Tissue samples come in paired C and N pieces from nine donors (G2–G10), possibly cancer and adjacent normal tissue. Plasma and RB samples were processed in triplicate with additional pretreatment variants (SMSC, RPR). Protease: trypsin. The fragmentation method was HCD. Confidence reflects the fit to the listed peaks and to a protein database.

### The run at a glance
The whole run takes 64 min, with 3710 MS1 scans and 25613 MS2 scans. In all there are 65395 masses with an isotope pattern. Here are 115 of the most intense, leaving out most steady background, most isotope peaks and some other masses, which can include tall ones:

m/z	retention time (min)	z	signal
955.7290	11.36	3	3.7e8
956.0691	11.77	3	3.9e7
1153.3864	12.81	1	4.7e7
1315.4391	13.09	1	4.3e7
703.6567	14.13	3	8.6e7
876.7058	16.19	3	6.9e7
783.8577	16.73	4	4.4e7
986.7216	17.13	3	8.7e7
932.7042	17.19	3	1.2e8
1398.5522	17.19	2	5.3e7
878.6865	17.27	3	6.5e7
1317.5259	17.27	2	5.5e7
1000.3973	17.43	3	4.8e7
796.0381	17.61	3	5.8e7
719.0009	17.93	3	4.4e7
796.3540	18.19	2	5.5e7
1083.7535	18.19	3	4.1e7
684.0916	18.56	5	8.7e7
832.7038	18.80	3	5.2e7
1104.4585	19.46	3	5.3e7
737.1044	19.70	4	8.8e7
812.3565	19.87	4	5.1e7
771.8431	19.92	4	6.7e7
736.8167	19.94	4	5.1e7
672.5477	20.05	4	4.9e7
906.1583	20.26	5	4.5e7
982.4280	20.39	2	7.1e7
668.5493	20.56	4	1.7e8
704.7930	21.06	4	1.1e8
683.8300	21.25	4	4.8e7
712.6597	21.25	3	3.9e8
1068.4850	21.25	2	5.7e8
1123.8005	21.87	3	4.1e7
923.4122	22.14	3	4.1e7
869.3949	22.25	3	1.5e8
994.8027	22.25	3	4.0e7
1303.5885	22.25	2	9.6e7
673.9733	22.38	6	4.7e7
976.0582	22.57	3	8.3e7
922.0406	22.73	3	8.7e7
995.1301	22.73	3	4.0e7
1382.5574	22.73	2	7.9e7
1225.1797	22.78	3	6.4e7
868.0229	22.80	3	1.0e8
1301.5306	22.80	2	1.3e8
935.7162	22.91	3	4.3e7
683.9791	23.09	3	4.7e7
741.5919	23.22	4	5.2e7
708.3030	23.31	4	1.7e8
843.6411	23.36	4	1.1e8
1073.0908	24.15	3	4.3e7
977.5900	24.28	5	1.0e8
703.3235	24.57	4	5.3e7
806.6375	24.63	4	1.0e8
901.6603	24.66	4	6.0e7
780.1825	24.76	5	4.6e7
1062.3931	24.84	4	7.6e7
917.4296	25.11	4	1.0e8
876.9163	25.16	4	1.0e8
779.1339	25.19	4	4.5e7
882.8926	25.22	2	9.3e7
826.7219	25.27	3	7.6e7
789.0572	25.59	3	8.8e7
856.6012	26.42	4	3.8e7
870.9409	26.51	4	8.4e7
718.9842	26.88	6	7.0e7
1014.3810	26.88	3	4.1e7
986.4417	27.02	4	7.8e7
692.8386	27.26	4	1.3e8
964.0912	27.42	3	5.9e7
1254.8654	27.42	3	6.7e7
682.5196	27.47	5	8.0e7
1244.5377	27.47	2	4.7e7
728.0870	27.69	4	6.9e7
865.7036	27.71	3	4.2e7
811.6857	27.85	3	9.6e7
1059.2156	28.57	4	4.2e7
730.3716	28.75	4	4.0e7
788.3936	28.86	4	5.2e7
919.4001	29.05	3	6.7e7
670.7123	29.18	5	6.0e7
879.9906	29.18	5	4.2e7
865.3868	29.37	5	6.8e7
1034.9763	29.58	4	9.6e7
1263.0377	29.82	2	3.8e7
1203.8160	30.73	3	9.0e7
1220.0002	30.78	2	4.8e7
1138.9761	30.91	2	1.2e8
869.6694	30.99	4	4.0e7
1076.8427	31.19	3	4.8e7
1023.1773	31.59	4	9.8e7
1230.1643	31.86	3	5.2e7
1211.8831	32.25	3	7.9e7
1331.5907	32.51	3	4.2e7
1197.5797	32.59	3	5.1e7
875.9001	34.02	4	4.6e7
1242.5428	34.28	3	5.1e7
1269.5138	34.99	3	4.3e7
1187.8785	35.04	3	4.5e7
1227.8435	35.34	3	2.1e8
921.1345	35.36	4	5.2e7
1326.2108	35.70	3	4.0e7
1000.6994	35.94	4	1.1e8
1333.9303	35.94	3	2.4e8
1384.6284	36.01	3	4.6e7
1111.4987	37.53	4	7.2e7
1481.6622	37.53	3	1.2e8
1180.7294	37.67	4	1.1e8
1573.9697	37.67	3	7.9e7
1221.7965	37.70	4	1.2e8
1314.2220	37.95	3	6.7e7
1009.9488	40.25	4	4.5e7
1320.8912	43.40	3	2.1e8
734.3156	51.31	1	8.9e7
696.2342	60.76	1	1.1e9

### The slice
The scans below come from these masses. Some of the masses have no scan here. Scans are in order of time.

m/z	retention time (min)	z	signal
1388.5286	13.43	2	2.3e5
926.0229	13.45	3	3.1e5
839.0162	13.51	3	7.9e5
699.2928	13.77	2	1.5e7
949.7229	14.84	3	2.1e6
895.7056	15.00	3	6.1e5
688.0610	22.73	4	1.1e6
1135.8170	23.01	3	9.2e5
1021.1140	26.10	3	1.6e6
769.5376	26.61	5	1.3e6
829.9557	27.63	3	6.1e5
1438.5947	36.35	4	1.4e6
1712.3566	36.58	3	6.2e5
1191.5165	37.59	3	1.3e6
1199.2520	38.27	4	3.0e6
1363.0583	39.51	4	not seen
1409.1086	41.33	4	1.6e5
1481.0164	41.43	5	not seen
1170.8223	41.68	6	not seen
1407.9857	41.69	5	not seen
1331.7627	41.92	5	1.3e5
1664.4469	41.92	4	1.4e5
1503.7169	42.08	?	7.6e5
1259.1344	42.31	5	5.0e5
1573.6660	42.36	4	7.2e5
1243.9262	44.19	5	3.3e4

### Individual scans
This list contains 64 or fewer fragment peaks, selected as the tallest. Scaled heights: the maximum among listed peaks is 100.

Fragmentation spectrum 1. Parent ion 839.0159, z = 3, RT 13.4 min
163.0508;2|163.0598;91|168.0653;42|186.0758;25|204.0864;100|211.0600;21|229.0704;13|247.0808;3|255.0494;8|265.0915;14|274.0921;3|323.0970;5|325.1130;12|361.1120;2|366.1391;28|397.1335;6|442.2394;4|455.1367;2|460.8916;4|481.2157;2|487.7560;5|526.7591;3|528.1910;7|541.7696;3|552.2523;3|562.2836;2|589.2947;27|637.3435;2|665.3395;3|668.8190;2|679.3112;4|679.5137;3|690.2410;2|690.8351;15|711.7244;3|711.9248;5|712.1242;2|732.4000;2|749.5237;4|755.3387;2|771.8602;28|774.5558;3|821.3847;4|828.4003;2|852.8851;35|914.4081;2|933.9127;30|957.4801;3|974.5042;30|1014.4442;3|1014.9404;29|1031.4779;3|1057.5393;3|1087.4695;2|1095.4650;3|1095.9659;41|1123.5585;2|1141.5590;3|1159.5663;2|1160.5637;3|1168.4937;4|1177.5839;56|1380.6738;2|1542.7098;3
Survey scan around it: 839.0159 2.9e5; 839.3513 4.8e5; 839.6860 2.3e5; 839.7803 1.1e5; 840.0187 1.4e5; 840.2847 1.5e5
Candidate: N[+1540.5285]QTHAIYK
Confidence: fairly confident
Ions assigned: 732.4000: y6, 481.2157: b4, 552.2523: b5 +A, 665.3395: b6 +I, 828.4003: b7 +Y, 637.3435: a6, 168.0653: HexNAc-2H2O oxonium, 186.0758: HexNAc-H2O oxonium, 204.0864: HexNAc oxonium, 366.1391: HexHexNAc oxonium, 460.8916: Y2 3+, 487.7560: Y0 2+, 528.1910: Hex2HexNAc oxonium, 589.2947: Y1 2+, 690.8351: Y2 2+, 771.8602: Y3 2+, 852.8851: Y4 2+, 933.9127: Y5 2+, 974.5042: Y0, 1177.5839: Y1, 1380.6738: Y2, 1542.7098: Y3

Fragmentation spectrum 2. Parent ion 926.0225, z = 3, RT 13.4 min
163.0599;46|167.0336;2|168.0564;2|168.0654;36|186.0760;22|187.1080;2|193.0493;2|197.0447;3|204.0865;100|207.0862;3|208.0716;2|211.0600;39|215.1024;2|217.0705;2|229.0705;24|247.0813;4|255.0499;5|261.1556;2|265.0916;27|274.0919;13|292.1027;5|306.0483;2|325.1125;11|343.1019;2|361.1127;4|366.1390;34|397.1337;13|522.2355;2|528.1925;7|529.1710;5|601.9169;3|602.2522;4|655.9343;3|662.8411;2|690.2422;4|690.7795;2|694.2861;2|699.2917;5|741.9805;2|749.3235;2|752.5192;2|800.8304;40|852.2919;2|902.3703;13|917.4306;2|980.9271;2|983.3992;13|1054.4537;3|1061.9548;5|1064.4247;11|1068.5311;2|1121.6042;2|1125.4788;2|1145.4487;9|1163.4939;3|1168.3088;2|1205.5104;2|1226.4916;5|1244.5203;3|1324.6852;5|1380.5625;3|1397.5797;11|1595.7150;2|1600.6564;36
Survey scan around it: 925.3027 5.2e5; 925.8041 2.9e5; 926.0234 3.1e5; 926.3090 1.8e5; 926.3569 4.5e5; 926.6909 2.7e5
Candidate: VDC[+57.0215]TANTNTC[+57.0215]NK with an N-glycan of about 1378 Da, composition not settled
Confidence: fairly confident
Ions assigned: 261.1556: y2 +NK, 522.2355: y4 +TC[+57.0215], 215.1024: b2 +VD, 187.1080: a2, 168.0654: HexNAc-2H2O oxonium, 186.0760: HexNAc-H2O oxonium, 204.0865: HexNAc oxonium, 366.1390: HexHexNAc oxonium, 528.1925: Hex2HexNAc oxonium, 601.9169: Y2 3+, 655.9343: Y3 3+, 699.2917: Y0 2+, 800.8304: Y1 2+, 902.3703: Y2 2+, 983.3992: Y3 2+, 1064.4247: Y4 2+, 1145.4487: Y5 2+, 1397.5797: Y0, 1600.6564: Y1, 602.2522: Y2 3+ iso1

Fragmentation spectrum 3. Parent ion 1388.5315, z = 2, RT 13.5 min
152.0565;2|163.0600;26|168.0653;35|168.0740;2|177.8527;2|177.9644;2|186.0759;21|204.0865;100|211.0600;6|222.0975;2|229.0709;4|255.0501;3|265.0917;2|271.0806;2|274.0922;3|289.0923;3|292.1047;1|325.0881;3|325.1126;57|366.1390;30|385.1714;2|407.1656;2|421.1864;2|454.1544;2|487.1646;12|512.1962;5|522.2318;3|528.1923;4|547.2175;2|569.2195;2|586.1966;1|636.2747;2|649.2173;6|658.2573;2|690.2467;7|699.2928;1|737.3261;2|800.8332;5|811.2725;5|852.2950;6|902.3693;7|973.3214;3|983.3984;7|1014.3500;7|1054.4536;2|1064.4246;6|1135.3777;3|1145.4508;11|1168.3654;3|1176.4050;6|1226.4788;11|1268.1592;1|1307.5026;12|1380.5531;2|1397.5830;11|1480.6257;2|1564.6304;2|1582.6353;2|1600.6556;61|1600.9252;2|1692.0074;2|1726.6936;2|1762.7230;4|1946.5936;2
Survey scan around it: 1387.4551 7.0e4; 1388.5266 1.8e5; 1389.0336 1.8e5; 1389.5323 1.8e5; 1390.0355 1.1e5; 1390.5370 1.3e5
Candidate: VDC[+57.0215]TANTNTC[+57.0215]NK plus an N-glycan near 1378 Da; its composition is open
Confidence: fairly confident
Ions assigned: 421.1864: y3 +C[+57.0215]NK, 522.2318: y4 +T, 636.2747: y5 +N, 737.3261: y6 +T, 547.2175: b5, 168.0653: HexNAc-2H2O oxonium, 186.0759: HexNAc-H2O oxonium, 204.0865: HexNAc oxonium, 366.1390: HexHexNAc oxonium, 528.1923: Hex2HexNAc oxonium, 699.2928: Y0 2+, 800.8332: Y1 2+, 902.3693: Y2 2+, 983.3984: Y3 2+, 1064.4246: Y4 2+, 1145.4508: Y5 2+, 1397.5830: Y0, 1600.6556: Y1

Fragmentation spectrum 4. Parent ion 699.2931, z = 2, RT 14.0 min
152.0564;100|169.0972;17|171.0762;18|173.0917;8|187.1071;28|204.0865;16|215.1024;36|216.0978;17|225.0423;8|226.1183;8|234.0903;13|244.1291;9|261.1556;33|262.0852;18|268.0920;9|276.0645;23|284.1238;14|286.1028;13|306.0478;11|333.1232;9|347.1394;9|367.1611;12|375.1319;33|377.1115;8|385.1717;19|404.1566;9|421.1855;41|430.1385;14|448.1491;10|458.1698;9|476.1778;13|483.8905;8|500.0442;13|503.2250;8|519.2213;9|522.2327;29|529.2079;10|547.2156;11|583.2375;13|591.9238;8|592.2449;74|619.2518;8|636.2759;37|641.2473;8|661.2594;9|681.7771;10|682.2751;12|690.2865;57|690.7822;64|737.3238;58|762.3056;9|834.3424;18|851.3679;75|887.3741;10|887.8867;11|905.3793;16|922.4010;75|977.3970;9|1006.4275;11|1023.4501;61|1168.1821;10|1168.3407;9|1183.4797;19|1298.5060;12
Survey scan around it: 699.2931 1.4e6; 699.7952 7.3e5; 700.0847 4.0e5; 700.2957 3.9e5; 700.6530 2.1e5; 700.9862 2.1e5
Candidate: VDC[+57.0215]TANTNTC[+57.0215]NK
Confidence: confident
Ions assigned: 261.1556: y2 +NK, 421.1855: y3 +C[+57.0215], 522.2327: y4 +T, 636.2759: y5 +N, 737.3238: y6 +T, 851.3679: y7 +N, 922.4010: y8 +A, 1023.4501: y9 +T, 1183.4797: y10 +C[+57.0215], 592.2449: y10 2+, 1298.5060: y11 +D, 215.1024: b2 +VD, 375.1319: b3 +C[+57.0215], 476.1778: b4 +T, 547.2156: b5 +A, 661.2594: b6 +N, 762.3056: b7 +T, 977.3970: b9 +NT, 244.1291: y2-NH3, 404.1566: y3-NH3, 619.2518: y5-NH3, 834.3424: y7-NH3, 905.3793: y8-NH3, 1006.4275: y9-NH3, 503.2250: y9-H2O 2+, 583.2375: y10-H2O 2+, 641.2473: y11-NH3 2+, 458.1698: b4-H2O, 529.2079: b5-H2O, 187.1071: a2, 347.1394: a3, 519.2213: a5, 690.2865: precursor-H2O 2+, 690.7822: precursor-NH3 2+, 173.0917: int. TA, 216.0978: int. NT, 234.0903: int. C[+57.0215]T-CO, 262.0852: int. C[+57.0215]T, 276.0645: int. DC[+57.0215], 333.1232: int. C[+57.0215]TA, 377.1115: int. DC[+57.0215]T, 448.1491: int. DC[+57.0215]TA

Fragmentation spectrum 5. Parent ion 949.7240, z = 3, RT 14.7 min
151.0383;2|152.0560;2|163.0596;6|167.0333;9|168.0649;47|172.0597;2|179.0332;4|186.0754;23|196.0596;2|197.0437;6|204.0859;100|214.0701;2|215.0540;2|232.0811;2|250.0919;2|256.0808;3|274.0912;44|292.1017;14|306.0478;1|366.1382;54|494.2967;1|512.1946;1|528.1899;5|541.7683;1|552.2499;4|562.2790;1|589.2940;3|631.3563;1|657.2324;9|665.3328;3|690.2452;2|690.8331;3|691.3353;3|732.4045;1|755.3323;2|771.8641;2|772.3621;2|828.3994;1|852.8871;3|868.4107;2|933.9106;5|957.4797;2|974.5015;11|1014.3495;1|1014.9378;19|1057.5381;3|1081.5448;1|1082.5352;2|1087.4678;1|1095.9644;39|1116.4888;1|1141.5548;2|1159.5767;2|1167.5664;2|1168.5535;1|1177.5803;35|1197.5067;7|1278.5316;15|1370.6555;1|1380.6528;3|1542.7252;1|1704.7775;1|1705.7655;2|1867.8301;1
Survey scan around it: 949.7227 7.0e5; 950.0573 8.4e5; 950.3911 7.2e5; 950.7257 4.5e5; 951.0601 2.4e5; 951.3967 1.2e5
Candidate: NQTHAIYK, glycosylated (about 1873 Da of glycan, composition uncertain)
Confidence: fairly confident
Ions assigned: 494.2967: y4, 631.3563: y5 +H, 732.4045: y6 +T, 552.2499: b5, 665.3328: b6 +I, 828.3994: b7 +Y, 168.0649: HexNAc-2H2O oxonium, 186.0754: HexNAc-H2O oxonium, 204.0859: HexNAc oxonium, 274.0912: NeuAc-H2O oxonium, 292.1017: NeuAc oxonium, 366.1382: HexHexNAc oxonium, 528.1899: Hex2HexNAc oxonium, 589.2940: Y1 2+, 657.2324: HexHexNAcNeuAc oxonium, 690.8331: Y2 2+, 771.8641: Y3 2+, 852.8871: Y4 2+, 933.9106: Y5 2+, 974.5015: Y0, 1177.5803: Y1, 1380.6528: Y2, 1542.7252: Y3, 1704.7775: Y4, 691.3353: Y2 2+ iso1, 772.3621: Y3 2+ iso1

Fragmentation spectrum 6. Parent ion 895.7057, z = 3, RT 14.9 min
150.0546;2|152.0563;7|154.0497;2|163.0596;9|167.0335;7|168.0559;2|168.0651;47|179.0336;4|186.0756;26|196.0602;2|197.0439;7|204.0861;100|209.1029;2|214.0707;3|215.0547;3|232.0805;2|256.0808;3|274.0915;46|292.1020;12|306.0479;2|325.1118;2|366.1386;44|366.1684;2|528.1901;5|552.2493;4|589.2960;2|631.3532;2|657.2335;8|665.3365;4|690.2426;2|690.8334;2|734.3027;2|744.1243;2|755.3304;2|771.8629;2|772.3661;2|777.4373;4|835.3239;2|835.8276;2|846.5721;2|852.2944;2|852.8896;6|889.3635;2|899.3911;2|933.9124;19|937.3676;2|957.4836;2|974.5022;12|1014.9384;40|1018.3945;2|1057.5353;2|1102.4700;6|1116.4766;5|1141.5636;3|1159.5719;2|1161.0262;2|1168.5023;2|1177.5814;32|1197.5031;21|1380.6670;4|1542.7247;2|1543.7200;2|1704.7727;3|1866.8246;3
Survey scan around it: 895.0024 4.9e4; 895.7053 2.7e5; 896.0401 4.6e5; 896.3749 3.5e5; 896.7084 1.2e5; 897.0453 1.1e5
Candidate: N[+1710.5977]QTHAIYK
Confidence: fairly confident
Ions assigned: 631.3532: y5, 552.2493: b5, 665.3365: b6 +I, 168.0651: HexNAc-2H2O oxonium, 186.0756: HexNAc-H2O oxonium, 204.0861: HexNAc oxonium, 274.0915: NeuAc-H2O oxonium, 292.1020: NeuAc oxonium, 366.1386: HexHexNAc oxonium, 528.1901: Hex2HexNAc oxonium, 589.2960: Y1 2+, 657.2335: HexHexNAcNeuAc oxonium, 690.8334: Y2 2+, 771.8629: Y3 2+, 852.8896: Y4 2+, 933.9124: Y5 2+, 974.5022: Y0, 1177.5814: Y1, 1380.6670: Y2, 1542.7247: Y3, 1704.7727: Y4, 1866.8246: Y5, 209.1029: int. HA, 772.3661: Y3 2+ iso1, 1543.7200: Y3 iso1

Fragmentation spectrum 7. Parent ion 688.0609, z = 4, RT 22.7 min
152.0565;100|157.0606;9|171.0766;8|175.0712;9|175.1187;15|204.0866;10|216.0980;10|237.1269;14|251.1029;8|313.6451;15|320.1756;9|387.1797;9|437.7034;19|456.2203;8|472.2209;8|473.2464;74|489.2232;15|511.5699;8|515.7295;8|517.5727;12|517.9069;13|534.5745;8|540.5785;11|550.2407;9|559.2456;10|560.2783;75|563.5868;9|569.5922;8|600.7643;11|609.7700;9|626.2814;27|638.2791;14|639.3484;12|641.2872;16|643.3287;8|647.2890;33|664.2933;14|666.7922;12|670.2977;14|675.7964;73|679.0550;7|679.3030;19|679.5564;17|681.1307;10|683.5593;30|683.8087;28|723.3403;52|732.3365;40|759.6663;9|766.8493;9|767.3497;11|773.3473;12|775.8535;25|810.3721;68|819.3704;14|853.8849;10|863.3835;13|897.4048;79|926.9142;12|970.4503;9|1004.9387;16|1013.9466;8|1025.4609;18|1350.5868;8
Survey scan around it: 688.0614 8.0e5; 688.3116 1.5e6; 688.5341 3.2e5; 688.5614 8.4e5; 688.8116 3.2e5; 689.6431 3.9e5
Candidate: RSNMHFTSSSTGGLSSSQSSYSPSNR
Confidence: confident
Ions assigned: 175.1187: y1 +R, 473.2464: y4 +PSN, 237.1269: y4 2+, 560.2783: y5 +S, 723.3403: y6 +Y, 810.3721: y7 +S, 897.4048: y8 +S, 1025.4609: y9 +Q, 489.2232: b4, 626.2814: b5 +H, 313.6451: b5 2+, 773.3473: b6 +F, 387.1797: b6 2+, 437.7034: b7 2+ +T, 647.2890: b12 2+, 1350.5868: b13 +G, 675.7964: b13 2+, 732.3365: b14 2+ +L, 775.8535: b15 2+ +S, 517.5727: b15 3+, 819.3704: b16 2+ +S, 926.9142: b18 2+ +SQ, 1013.9466: b20 2+ +SS, 759.6663: b22 3+ +YS, 456.2203: y4-NH3, 515.7295: b9-H2O 2+, 559.2456: b10-H2O 2+, 609.7700: b11-H2O 2+, 638.2791: b12-H2O 2+, 666.7922: b13-H2O 2+, 766.8493: b15-H2O 2+, 853.8849: b17-H2O 2+, 1004.9387: b20-H2O 2+, 683.5593: precursor-H2O 4+, 683.8087: precursor-NH3 4+, 157.0606: int. SS-H2O, 175.0712: int. SS, 216.0980: int. SQ, 251.1029: int. SY, 517.9069: b15 3+ iso1, 767.3497: b15-H2O 2+ iso1

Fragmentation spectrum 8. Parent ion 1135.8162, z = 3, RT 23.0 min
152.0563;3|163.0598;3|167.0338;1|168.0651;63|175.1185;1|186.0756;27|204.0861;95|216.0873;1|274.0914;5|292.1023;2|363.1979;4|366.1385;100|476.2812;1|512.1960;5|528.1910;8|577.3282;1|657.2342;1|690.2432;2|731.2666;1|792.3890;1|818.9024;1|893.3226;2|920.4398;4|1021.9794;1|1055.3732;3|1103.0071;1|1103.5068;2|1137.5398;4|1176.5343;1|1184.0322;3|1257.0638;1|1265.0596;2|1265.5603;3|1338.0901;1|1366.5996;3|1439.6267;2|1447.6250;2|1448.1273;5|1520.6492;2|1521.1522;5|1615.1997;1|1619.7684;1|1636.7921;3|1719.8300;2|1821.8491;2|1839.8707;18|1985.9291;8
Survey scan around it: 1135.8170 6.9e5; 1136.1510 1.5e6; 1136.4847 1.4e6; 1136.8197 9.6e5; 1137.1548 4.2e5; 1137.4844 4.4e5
Candidate: EVQC[+57.0215]LSTNQTLSTR plus an N-glycan near 1769 Da; its composition is open
Confidence: fairly confident
Ions assigned: 175.1185: y1 +R, 363.1979: y3 +ST, 476.2812: y4 +L, 577.3282: y5 +T, 168.0651: HexNAc-2H2O oxonium, 186.0756: HexNAc-H2O oxonium, 204.0861: HexNAc oxonium, 366.1385: HexHexNAc oxonium, 512.1960: HexHexNAcFuc oxonium, 528.1910: Hex2HexNAc oxonium, 818.9024: Y0 2+, 920.4398: Y1 2+, 1021.9794: Y2 2+, 1103.0071: Y3 2+, 1184.0322: Y4 2+, 1265.0596: Y5 2+, 1636.7921: Y0, 1839.8707: Y1, 1985.9291: Y1+Fuc, 1103.5068: Y3 2+ iso1, 1265.5603: Y5 2+ iso1

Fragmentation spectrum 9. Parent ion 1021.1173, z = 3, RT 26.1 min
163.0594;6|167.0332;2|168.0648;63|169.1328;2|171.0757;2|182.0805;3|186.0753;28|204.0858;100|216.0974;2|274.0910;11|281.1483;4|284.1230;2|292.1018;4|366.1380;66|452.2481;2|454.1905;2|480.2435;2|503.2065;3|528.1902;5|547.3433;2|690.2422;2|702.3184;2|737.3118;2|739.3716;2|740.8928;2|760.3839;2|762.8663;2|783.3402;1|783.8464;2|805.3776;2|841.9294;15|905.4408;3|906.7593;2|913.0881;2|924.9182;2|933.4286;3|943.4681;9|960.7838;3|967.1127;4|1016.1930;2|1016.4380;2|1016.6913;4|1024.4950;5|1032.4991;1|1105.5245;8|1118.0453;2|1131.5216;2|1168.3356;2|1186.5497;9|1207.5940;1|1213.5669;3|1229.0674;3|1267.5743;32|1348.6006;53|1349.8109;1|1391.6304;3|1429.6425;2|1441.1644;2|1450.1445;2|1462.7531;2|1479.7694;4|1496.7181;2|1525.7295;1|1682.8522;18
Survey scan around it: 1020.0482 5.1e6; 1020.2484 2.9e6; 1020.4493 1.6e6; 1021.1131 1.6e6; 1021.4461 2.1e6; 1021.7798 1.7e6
Candidate: not identified

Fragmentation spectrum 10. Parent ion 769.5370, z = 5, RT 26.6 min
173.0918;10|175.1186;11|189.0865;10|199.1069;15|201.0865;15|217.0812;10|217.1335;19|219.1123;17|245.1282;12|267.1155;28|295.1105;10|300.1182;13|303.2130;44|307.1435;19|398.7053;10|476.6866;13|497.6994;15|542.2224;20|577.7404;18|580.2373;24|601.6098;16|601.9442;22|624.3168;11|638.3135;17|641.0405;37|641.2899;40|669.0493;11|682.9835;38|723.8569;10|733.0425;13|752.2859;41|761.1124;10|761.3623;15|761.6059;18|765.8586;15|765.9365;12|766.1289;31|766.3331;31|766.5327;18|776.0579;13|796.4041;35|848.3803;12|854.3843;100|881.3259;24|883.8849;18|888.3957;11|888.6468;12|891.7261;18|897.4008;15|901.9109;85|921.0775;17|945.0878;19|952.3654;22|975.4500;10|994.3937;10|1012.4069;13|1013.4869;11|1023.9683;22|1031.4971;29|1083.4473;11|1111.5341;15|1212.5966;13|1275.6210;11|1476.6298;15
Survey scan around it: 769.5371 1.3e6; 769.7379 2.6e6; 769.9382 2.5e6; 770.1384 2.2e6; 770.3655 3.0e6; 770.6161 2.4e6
Candidate: YMGTESQGSAAAEPEDDSFHWTPHTSVEPGHSDKR
Confidence: fairly confident
Ions assigned: 175.1186: y1 +R, 303.2130: y2 +K, 796.4041: y7, 398.7053: y7 2+, 1212.5966: y11, 723.8569: y13 2+ +PH, 854.3843: y22 3+, 897.4008: y23 3+ +E, 921.0775: y24 3+ +A, 295.1105: b2 +YM, 1012.4069: b10, 1083.4473: b11 +A, 624.3168: y5-H2O, 994.3937: b10-H2O, 267.1155: a2, 765.9365: precursor-H2O 5+, 766.1289: precursor-NH3 5+, 766.3331: precursor-NH3 5+ iso1, 766.5327: precursor-NH3 5+ iso2
Likely interfering peptide: DTTQSKPVSSPFPTKPLEGQAEGDSGEC[+57.0215]K, charge 4, m/z 770.11; its peaks: 217.0812: b2, 307.1435: y2, 580.2373: y5, 752.2859: y7, 881.3259: y8, 952.3654: y9, 1031.4971: b10, 1275.6210: b12, 1476.6298: y14

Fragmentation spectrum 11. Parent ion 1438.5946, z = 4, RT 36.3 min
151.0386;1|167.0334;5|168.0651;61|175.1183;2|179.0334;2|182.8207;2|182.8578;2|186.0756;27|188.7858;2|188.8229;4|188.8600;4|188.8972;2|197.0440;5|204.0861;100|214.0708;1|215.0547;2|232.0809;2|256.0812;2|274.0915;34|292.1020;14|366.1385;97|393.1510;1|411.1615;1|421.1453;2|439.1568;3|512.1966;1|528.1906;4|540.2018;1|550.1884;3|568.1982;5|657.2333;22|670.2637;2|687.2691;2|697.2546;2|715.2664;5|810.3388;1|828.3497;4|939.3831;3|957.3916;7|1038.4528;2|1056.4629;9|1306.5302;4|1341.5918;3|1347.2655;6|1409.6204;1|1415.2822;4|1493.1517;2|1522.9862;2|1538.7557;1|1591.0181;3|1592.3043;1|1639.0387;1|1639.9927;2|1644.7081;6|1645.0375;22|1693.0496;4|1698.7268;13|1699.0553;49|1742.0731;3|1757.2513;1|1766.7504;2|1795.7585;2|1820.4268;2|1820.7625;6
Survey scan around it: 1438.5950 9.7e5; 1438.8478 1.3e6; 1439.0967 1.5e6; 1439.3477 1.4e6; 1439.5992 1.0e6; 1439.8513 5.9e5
Candidate: EGDHEFLEVPEAQEDVEATFPVHQPGNYSC[+57.0215]SYR carrying about 1915 Da of N-glycan of unsettled composition
Confidence: fairly confident
Ions assigned: 175.1183: y1 +R, 439.1568: b4, 568.1982: b5 +E, 715.2664: b6 +F, 828.3497: b7 +L, 957.3916: b8 +E, 1056.4629: b9 +V, 421.1453: b4-H2O, 550.1884: b5-H2O, 697.2546: b6-H2O, 810.3388: b7-H2O, 939.3831: b8-H2O, 1038.4528: b9-H2O, 1493.1517: b27-NH3 2+, 411.1615: a4, 540.2018: a5, 687.2691: a6, 168.0651: HexNAc-2H2O oxonium, 186.0756: HexNAc-H2O oxonium, 204.0861: HexNAc oxonium, 366.1385: HexHexNAc oxonium, 512.1966: HexHexNAcFuc oxonium, 528.1906: Hex2HexNAc oxonium, 1347.2655: Y1 3+, 1522.9862: Y4 3+, 670.2637: int. PEAQED

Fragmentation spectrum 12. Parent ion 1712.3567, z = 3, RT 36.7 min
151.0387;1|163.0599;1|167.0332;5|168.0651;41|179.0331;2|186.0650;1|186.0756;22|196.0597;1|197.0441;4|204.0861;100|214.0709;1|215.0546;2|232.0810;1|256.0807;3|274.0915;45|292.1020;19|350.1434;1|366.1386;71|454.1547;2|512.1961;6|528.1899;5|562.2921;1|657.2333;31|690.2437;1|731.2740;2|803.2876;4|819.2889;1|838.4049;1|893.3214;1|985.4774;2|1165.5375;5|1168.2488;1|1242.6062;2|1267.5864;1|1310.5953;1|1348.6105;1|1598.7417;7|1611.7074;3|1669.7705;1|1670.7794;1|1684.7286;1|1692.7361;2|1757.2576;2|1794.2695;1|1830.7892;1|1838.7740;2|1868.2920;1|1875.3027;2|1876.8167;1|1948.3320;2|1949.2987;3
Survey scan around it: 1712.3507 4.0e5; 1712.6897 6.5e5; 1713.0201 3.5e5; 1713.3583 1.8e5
Candidate: not identified

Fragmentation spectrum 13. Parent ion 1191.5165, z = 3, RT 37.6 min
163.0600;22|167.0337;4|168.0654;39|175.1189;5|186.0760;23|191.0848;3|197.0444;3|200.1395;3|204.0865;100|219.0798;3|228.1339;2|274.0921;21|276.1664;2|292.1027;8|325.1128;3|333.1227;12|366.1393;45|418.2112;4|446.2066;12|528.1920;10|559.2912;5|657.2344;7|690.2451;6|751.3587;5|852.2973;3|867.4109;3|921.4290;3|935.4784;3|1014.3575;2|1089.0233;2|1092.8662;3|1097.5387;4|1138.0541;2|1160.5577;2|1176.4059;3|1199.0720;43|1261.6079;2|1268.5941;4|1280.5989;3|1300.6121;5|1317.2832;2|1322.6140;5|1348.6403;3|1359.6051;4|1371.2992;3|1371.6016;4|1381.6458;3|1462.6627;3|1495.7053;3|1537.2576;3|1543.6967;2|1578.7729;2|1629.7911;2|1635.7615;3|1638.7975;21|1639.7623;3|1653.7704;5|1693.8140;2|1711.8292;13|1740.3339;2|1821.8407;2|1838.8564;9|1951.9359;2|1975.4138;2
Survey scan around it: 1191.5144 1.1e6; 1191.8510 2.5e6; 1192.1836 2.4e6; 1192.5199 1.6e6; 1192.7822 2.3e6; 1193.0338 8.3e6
Candidate: SMNLIGQGTFSYYAISNATR with an N-glycan of about 1378 Da, composition not settled
Confidence: fairly confident
Ions assigned: 175.1189: y1 +R, 276.1664: y2 +T, 1635.7615: y15, 219.0798: b2 +SM, 333.1227: b3 +N, 446.2066: b4 +L, 559.2912: b5 +I, 1462.6627: b13, 191.0848: a2, 418.2112: a4, 168.0654: HexNAc-2H2O oxonium, 186.0760: HexNAc-H2O oxonium, 204.0865: HexNAc oxonium, 366.1393: HexHexNAc oxonium, 528.1920: Hex2HexNAc oxonium, 867.4109: Y2 3+, 921.4290: Y3 3+, 1097.5387: Y0 2+, 1199.0720: Y1 2+, 1300.6121: Y2 2+, 1381.6458: Y3 2+, 1543.6967: Y5 2+, 200.1395: int. NL-CO, 228.1339: int. NL

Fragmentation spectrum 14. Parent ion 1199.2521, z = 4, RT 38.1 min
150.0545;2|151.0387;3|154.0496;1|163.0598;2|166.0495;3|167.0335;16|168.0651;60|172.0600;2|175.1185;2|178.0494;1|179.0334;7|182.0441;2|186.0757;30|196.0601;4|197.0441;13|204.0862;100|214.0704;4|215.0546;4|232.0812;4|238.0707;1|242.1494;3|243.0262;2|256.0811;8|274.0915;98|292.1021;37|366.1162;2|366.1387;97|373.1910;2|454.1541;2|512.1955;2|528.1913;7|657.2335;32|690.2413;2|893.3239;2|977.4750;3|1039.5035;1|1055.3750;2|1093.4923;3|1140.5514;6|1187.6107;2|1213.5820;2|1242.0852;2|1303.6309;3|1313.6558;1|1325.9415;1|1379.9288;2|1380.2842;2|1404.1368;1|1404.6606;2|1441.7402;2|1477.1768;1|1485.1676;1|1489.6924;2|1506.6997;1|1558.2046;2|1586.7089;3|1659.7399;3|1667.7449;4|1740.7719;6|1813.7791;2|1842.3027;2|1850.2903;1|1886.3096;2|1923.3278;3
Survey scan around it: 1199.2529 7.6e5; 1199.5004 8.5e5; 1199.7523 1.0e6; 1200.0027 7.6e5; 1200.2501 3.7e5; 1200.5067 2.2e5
Candidate: IQMLSFAGEPLPQN[+2715.9626]SSMAR picked at isotope +1
Confidence: fairly confident
Ions assigned: 175.1185: y1 +R, 242.1494: b2 +IQ, 373.1910: b3 +M, 977.4750: b9, 1187.6107: b11 +PL, 168.0651: HexNAc-2H2O oxonium, 186.0757: HexNAc-H2O oxonium, 204.0862: HexNAc oxonium, 274.0915: NeuAc-H2O oxonium, 292.1021: NeuAc oxonium, 366.1387: HexHexNAc oxonium, 512.1955: HexHexNAcFuc oxonium, 528.1913: Hex2HexNAc oxonium, 657.2335: HexHexNAcNeuAc oxonium, 1140.5514: Y1 2+, 1213.5820: Y1+Fuc 2+, 1242.0852: Y2 2+, 1404.1368: Y4 2+, 1485.1676: Y5 2+

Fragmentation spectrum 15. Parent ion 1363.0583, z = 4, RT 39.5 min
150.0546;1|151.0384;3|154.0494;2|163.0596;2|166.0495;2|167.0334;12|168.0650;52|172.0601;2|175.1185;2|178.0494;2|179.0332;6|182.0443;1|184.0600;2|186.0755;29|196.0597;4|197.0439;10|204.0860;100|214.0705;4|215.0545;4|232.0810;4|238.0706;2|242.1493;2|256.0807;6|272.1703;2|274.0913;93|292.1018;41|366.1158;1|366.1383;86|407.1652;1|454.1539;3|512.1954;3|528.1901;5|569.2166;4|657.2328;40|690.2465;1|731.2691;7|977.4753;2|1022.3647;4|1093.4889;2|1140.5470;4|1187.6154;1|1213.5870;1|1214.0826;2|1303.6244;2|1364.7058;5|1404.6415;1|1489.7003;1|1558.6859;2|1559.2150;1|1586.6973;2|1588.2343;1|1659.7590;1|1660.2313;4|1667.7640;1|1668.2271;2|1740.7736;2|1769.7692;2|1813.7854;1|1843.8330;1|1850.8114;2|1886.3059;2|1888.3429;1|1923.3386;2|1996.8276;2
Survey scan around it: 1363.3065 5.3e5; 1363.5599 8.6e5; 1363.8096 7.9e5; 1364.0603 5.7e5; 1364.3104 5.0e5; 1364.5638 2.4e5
Candidate: IQMLSFAGEPLPQN[+3372.1902]SSMAR
Confidence: fairly confident
Ions assigned: 175.1185: y1 +R, 242.1493: b2 +IQ, 977.4753: b9, 1187.6154: b11 +PL, 168.0650: HexNAc-2H2O oxonium, 186.0755: HexNAc-H2O oxonium, 204.0860: HexNAc oxonium, 274.0913: NeuAc-H2O oxonium, 292.1018: NeuAc oxonium, 366.1383: HexHexNAc oxonium, 512.1954: HexHexNAcFuc oxonium, 528.1901: Hex2HexNAc oxonium, 657.2328: HexHexNAcNeuAc oxonium, 1140.5470: Y1 2+, 1213.5870: Y1+Fuc 2+, 1214.0826: Y1+Fuc 2+ iso1

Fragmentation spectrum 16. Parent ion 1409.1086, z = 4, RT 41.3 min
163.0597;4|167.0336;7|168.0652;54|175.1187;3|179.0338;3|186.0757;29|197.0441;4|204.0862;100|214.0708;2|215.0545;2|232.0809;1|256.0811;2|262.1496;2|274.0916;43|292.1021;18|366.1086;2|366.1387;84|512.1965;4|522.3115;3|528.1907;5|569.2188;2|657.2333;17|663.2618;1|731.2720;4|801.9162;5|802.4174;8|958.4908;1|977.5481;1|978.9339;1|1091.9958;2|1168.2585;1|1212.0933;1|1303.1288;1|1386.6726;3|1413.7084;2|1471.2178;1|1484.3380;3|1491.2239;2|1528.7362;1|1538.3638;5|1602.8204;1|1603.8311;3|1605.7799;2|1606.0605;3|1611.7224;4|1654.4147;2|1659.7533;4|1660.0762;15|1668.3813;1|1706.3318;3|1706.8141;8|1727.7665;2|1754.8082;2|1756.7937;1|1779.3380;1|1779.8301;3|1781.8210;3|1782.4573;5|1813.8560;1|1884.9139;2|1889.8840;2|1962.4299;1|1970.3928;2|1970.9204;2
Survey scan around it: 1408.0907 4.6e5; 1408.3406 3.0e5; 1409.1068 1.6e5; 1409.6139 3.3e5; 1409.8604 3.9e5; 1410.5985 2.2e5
Candidate: no reliable match

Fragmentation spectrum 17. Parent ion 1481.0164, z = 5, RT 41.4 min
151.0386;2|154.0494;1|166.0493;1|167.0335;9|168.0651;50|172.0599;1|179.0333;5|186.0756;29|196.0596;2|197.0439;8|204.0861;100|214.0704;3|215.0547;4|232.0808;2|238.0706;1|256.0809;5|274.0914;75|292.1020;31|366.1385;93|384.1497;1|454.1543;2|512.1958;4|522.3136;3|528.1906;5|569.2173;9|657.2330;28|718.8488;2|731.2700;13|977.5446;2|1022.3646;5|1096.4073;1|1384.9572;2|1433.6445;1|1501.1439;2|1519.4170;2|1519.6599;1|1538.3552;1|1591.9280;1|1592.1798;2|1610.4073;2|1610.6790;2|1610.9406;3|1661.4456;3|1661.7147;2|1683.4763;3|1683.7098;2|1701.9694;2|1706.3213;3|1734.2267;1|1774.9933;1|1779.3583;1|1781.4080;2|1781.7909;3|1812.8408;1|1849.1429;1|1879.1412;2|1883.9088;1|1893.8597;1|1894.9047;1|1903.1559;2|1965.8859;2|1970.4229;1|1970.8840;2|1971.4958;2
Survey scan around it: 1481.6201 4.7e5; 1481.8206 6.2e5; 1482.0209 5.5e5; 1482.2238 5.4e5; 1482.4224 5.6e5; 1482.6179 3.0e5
Candidate: no peptide assigned

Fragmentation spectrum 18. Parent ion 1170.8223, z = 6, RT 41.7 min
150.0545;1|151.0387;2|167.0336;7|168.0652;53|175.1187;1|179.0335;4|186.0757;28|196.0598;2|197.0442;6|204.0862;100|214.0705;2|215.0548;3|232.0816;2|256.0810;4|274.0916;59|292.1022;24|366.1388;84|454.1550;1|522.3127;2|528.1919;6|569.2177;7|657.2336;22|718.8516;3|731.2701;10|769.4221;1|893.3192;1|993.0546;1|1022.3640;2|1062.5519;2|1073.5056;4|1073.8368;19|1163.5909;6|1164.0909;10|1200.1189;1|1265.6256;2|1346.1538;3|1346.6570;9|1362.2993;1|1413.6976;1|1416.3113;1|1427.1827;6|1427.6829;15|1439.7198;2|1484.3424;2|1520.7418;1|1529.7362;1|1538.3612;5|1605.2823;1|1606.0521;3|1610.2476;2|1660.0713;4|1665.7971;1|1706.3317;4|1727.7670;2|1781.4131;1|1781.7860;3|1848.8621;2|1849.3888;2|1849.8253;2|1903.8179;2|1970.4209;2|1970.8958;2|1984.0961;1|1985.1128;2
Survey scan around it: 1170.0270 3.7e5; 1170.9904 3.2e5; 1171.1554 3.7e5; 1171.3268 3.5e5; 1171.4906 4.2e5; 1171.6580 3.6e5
Candidate: no confident match

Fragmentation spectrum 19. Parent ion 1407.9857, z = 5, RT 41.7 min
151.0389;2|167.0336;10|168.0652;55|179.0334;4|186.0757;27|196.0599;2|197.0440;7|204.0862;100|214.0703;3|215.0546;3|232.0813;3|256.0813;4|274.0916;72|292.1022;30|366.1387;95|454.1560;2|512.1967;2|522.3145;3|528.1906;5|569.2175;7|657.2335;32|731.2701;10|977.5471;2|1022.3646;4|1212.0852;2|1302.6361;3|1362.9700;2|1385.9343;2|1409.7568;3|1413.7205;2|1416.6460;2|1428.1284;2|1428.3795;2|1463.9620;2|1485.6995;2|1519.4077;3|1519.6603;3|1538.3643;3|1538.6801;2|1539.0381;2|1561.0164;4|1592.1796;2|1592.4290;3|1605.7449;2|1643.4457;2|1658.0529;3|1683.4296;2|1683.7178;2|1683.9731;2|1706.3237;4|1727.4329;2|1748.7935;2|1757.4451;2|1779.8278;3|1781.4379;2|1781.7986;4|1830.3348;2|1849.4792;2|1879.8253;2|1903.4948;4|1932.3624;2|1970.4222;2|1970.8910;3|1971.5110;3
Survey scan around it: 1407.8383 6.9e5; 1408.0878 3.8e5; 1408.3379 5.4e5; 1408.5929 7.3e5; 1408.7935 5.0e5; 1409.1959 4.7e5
Candidate: unknown

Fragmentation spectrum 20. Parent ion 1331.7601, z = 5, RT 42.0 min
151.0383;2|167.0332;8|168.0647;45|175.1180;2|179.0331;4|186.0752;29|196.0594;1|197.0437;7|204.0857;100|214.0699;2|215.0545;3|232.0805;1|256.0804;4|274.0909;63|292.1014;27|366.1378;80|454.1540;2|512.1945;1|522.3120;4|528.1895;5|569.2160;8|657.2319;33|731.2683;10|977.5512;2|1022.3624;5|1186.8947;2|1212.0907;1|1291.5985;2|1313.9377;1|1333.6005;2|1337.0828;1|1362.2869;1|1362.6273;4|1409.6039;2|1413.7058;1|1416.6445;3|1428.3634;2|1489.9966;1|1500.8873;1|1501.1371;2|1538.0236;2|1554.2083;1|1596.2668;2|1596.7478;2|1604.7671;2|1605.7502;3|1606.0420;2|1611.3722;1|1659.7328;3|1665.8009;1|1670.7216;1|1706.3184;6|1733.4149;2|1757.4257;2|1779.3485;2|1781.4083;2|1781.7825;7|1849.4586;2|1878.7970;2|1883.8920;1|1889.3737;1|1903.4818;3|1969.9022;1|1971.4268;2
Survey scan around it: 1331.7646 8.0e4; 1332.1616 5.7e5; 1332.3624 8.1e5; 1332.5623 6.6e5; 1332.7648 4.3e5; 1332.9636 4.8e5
Candidate: INGTQIC[+57.0215]PNDLVAFHDFSSDLENVPHLR, glycosylated (about 3446 Da of glycan, composition uncertain)
Confidence: fairly confident
Ions assigned: 175.1180: y1 +R, 522.3120: y4 +PHL, 977.5512: y8, 1413.7058: y12, 1665.8009: y14 +HD, 1883.8920: y16 +AF, 1291.5985: y22 2+, 168.0647: HexNAc-2H2O oxonium, 186.0752: HexNAc-H2O oxonium, 204.0857: HexNAc oxonium, 274.0909: NeuAc-H2O oxonium, 292.1014: NeuAc oxonium, 366.1378: HexHexNAc oxonium, 512.1945: HexHexNAcFuc oxonium, 528.1895: Hex2HexNAc oxonium, 657.2319: HexHexNAcNeuAc oxonium, 1604.7671: Y0 2+, 1706.3184: Y1 2+, 1779.3485: Y1+Fuc 2+, 1969.9022: Y4 2+

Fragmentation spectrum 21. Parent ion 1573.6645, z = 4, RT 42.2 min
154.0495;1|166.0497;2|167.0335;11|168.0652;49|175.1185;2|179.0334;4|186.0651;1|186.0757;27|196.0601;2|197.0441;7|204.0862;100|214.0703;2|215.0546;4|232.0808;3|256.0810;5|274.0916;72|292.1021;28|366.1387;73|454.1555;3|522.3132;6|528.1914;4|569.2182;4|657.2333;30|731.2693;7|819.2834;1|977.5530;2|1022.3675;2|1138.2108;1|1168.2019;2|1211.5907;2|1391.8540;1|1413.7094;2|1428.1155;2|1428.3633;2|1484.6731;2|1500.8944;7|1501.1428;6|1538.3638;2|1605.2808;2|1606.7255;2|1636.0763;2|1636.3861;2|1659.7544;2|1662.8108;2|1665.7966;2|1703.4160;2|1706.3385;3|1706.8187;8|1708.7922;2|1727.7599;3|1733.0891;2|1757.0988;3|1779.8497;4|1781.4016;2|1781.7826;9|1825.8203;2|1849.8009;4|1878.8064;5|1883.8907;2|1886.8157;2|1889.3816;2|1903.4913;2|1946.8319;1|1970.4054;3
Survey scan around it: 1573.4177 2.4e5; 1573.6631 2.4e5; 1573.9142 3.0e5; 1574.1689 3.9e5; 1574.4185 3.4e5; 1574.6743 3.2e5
Candidate: no confident match

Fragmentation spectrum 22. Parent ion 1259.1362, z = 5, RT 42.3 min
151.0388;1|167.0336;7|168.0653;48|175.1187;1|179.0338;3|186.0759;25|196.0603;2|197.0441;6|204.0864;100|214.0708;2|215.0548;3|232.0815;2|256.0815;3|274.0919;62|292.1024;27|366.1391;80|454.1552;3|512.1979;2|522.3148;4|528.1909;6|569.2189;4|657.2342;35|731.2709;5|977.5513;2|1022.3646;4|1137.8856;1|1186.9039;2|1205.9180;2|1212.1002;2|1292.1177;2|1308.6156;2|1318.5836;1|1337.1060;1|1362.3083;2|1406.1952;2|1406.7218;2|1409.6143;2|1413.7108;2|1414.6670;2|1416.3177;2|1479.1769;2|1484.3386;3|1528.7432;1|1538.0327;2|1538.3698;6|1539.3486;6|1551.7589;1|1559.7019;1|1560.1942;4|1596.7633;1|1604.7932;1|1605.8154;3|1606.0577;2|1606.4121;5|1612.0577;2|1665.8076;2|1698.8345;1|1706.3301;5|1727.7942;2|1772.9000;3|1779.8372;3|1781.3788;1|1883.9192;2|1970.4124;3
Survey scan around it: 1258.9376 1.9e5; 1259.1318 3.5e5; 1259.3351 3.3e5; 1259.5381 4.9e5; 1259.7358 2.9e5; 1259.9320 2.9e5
Candidate: IN[+3081.0947]GTQIC[+57.0215]PNDLVAFHDFSSDLENVPHLR picked at isotope +2
Confidence: fairly confident
Ions assigned: 175.1187: y1 +R, 522.3148: y4 +PHL, 977.5513: y8, 1413.7108: y12, 1528.7432: y13 +D, 1665.8076: y14 +H, 1883.9192: y16 +AF, 1308.6156: b12-NH3, 168.0653: HexNAc-2H2O oxonium, 186.0759: HexNAc-H2O oxonium, 204.0864: HexNAc oxonium, 274.0919: NeuAc-H2O oxonium, 292.1024: NeuAc oxonium, 366.1391: HexHexNAc oxonium, 512.1979: HexHexNAcFuc oxonium, 528.1909: Hex2HexNAc oxonium, 657.2342: HexHexNAcNeuAc oxonium, 1137.8856: Y1 3+, 1604.7932: Y0 2+, 1706.3301: Y1 2+

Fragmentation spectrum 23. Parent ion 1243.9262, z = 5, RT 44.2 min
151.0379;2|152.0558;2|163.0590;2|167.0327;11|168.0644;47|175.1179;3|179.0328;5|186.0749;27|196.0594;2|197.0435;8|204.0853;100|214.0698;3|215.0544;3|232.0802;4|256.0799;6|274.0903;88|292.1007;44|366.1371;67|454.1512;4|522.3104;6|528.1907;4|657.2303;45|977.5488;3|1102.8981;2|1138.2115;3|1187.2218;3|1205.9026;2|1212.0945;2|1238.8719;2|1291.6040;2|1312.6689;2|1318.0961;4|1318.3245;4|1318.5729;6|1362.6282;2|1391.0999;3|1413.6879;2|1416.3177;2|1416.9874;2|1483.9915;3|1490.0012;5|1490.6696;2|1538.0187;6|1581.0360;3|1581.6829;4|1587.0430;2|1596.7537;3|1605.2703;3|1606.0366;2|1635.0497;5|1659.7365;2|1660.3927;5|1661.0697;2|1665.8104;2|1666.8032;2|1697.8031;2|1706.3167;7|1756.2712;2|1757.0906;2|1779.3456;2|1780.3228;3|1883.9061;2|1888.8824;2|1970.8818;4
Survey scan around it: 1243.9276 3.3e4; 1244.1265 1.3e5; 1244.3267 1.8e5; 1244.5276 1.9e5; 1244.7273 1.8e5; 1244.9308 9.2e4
Candidate: IN[+3007.0580]GTQIC[+57.0215]PNDLVAFHDFSSDLENVPHLR
Confidence: fairly confident
Ions assigned: 175.1179: y1 +R, 522.3104: y4 +PHL, 977.5488: y8, 1413.6879: y12, 1665.8104: y14 +HD, 1883.9061: y16 +AF, 1291.6040: y22 2+, 168.0644: HexNAc-2H2O oxonium, 186.0749: HexNAc-H2O oxonium, 204.0853: HexNAc oxonium, 274.0903: NeuAc-H2O oxonium, 292.1007: NeuAc oxonium, 366.1371: HexHexNAc oxonium, 528.1907: Hex2HexNAc oxonium, 657.2303: HexHexNAcNeuAc oxonium, 1706.3167: Y1 2+, 1779.3456: Y1+Fuc 2+, 1888.8824: Y3 2+, 1666.8032: y14 iso1

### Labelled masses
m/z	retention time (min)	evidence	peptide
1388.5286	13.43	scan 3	VDC[+57.0215]TANTNTC[+57.0215]NK with an N-glycan of about 1378 Da, composition not settled
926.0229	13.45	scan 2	VDC[+57.0215]TANTNTC[+57.0215]NK, glycosylated (about 1378 Da of glycan, composition uncertain)
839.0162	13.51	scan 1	N[+1540.5285]QTHAIYK
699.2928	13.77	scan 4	VDC[+57.0215]TANTNTC[+57.0215]NK
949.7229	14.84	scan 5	NQTHAIYK, glycosylated (about 1873 Da of glycan, composition uncertain)
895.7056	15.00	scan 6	N[+1710.5977]QTHAIYK
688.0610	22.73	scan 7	RSNMHFTSSSTGGLSSSQSSYSPSNR
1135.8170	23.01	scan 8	EVQC[+57.0215]LSTNQTLSTR, glycosylated (about 1769 Da of glycan, composition uncertain)
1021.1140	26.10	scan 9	no label
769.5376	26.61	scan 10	YMGTESQGSAAAEPEDDSFHWTPHTSVEPGHSDKR
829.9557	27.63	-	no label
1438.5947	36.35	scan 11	EGDHEFLEVPEAQEDVEATFPVHQPGNYSC[+57.0215]SYR with an N-glycan of about 1915 Da, composition not settled
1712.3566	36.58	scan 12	no label
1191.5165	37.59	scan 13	SMNLIGQGTFSYYAISNATR, glycosylated (about 1378 Da of glycan, composition uncertain)
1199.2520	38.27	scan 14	IQMLSFAGEPLPQN[+2715.9626]SSMAR picked at isotope +1
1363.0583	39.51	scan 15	IQMLSFAGEPLPQN[+3372.1902]SSMAR
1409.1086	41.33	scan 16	no label
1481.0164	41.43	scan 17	no label
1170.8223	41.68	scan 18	no label
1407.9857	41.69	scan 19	no label
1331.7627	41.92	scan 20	INGTQIC[+57.0215]PNDLVAFHDFSSDLENVPHLR, glycosylated (about 3446 Da of glycan, composition uncertain)
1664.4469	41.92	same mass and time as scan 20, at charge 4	INGTQIC[+57.0215]PNDLVAFHDFSSDLENVPHLR plus an N-glycan near 3446 Da; its composition is open
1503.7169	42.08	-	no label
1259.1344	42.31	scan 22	IN[+3081.0947]GTQIC[+57.0215]PNDLVAFHDFSSDLENVPHLR picked at isotope +2
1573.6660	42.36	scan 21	no label
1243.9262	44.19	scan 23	IN[+3007.0580]GTQIC[+57.0215]PNDLVAFHDFSSDLENVPHLR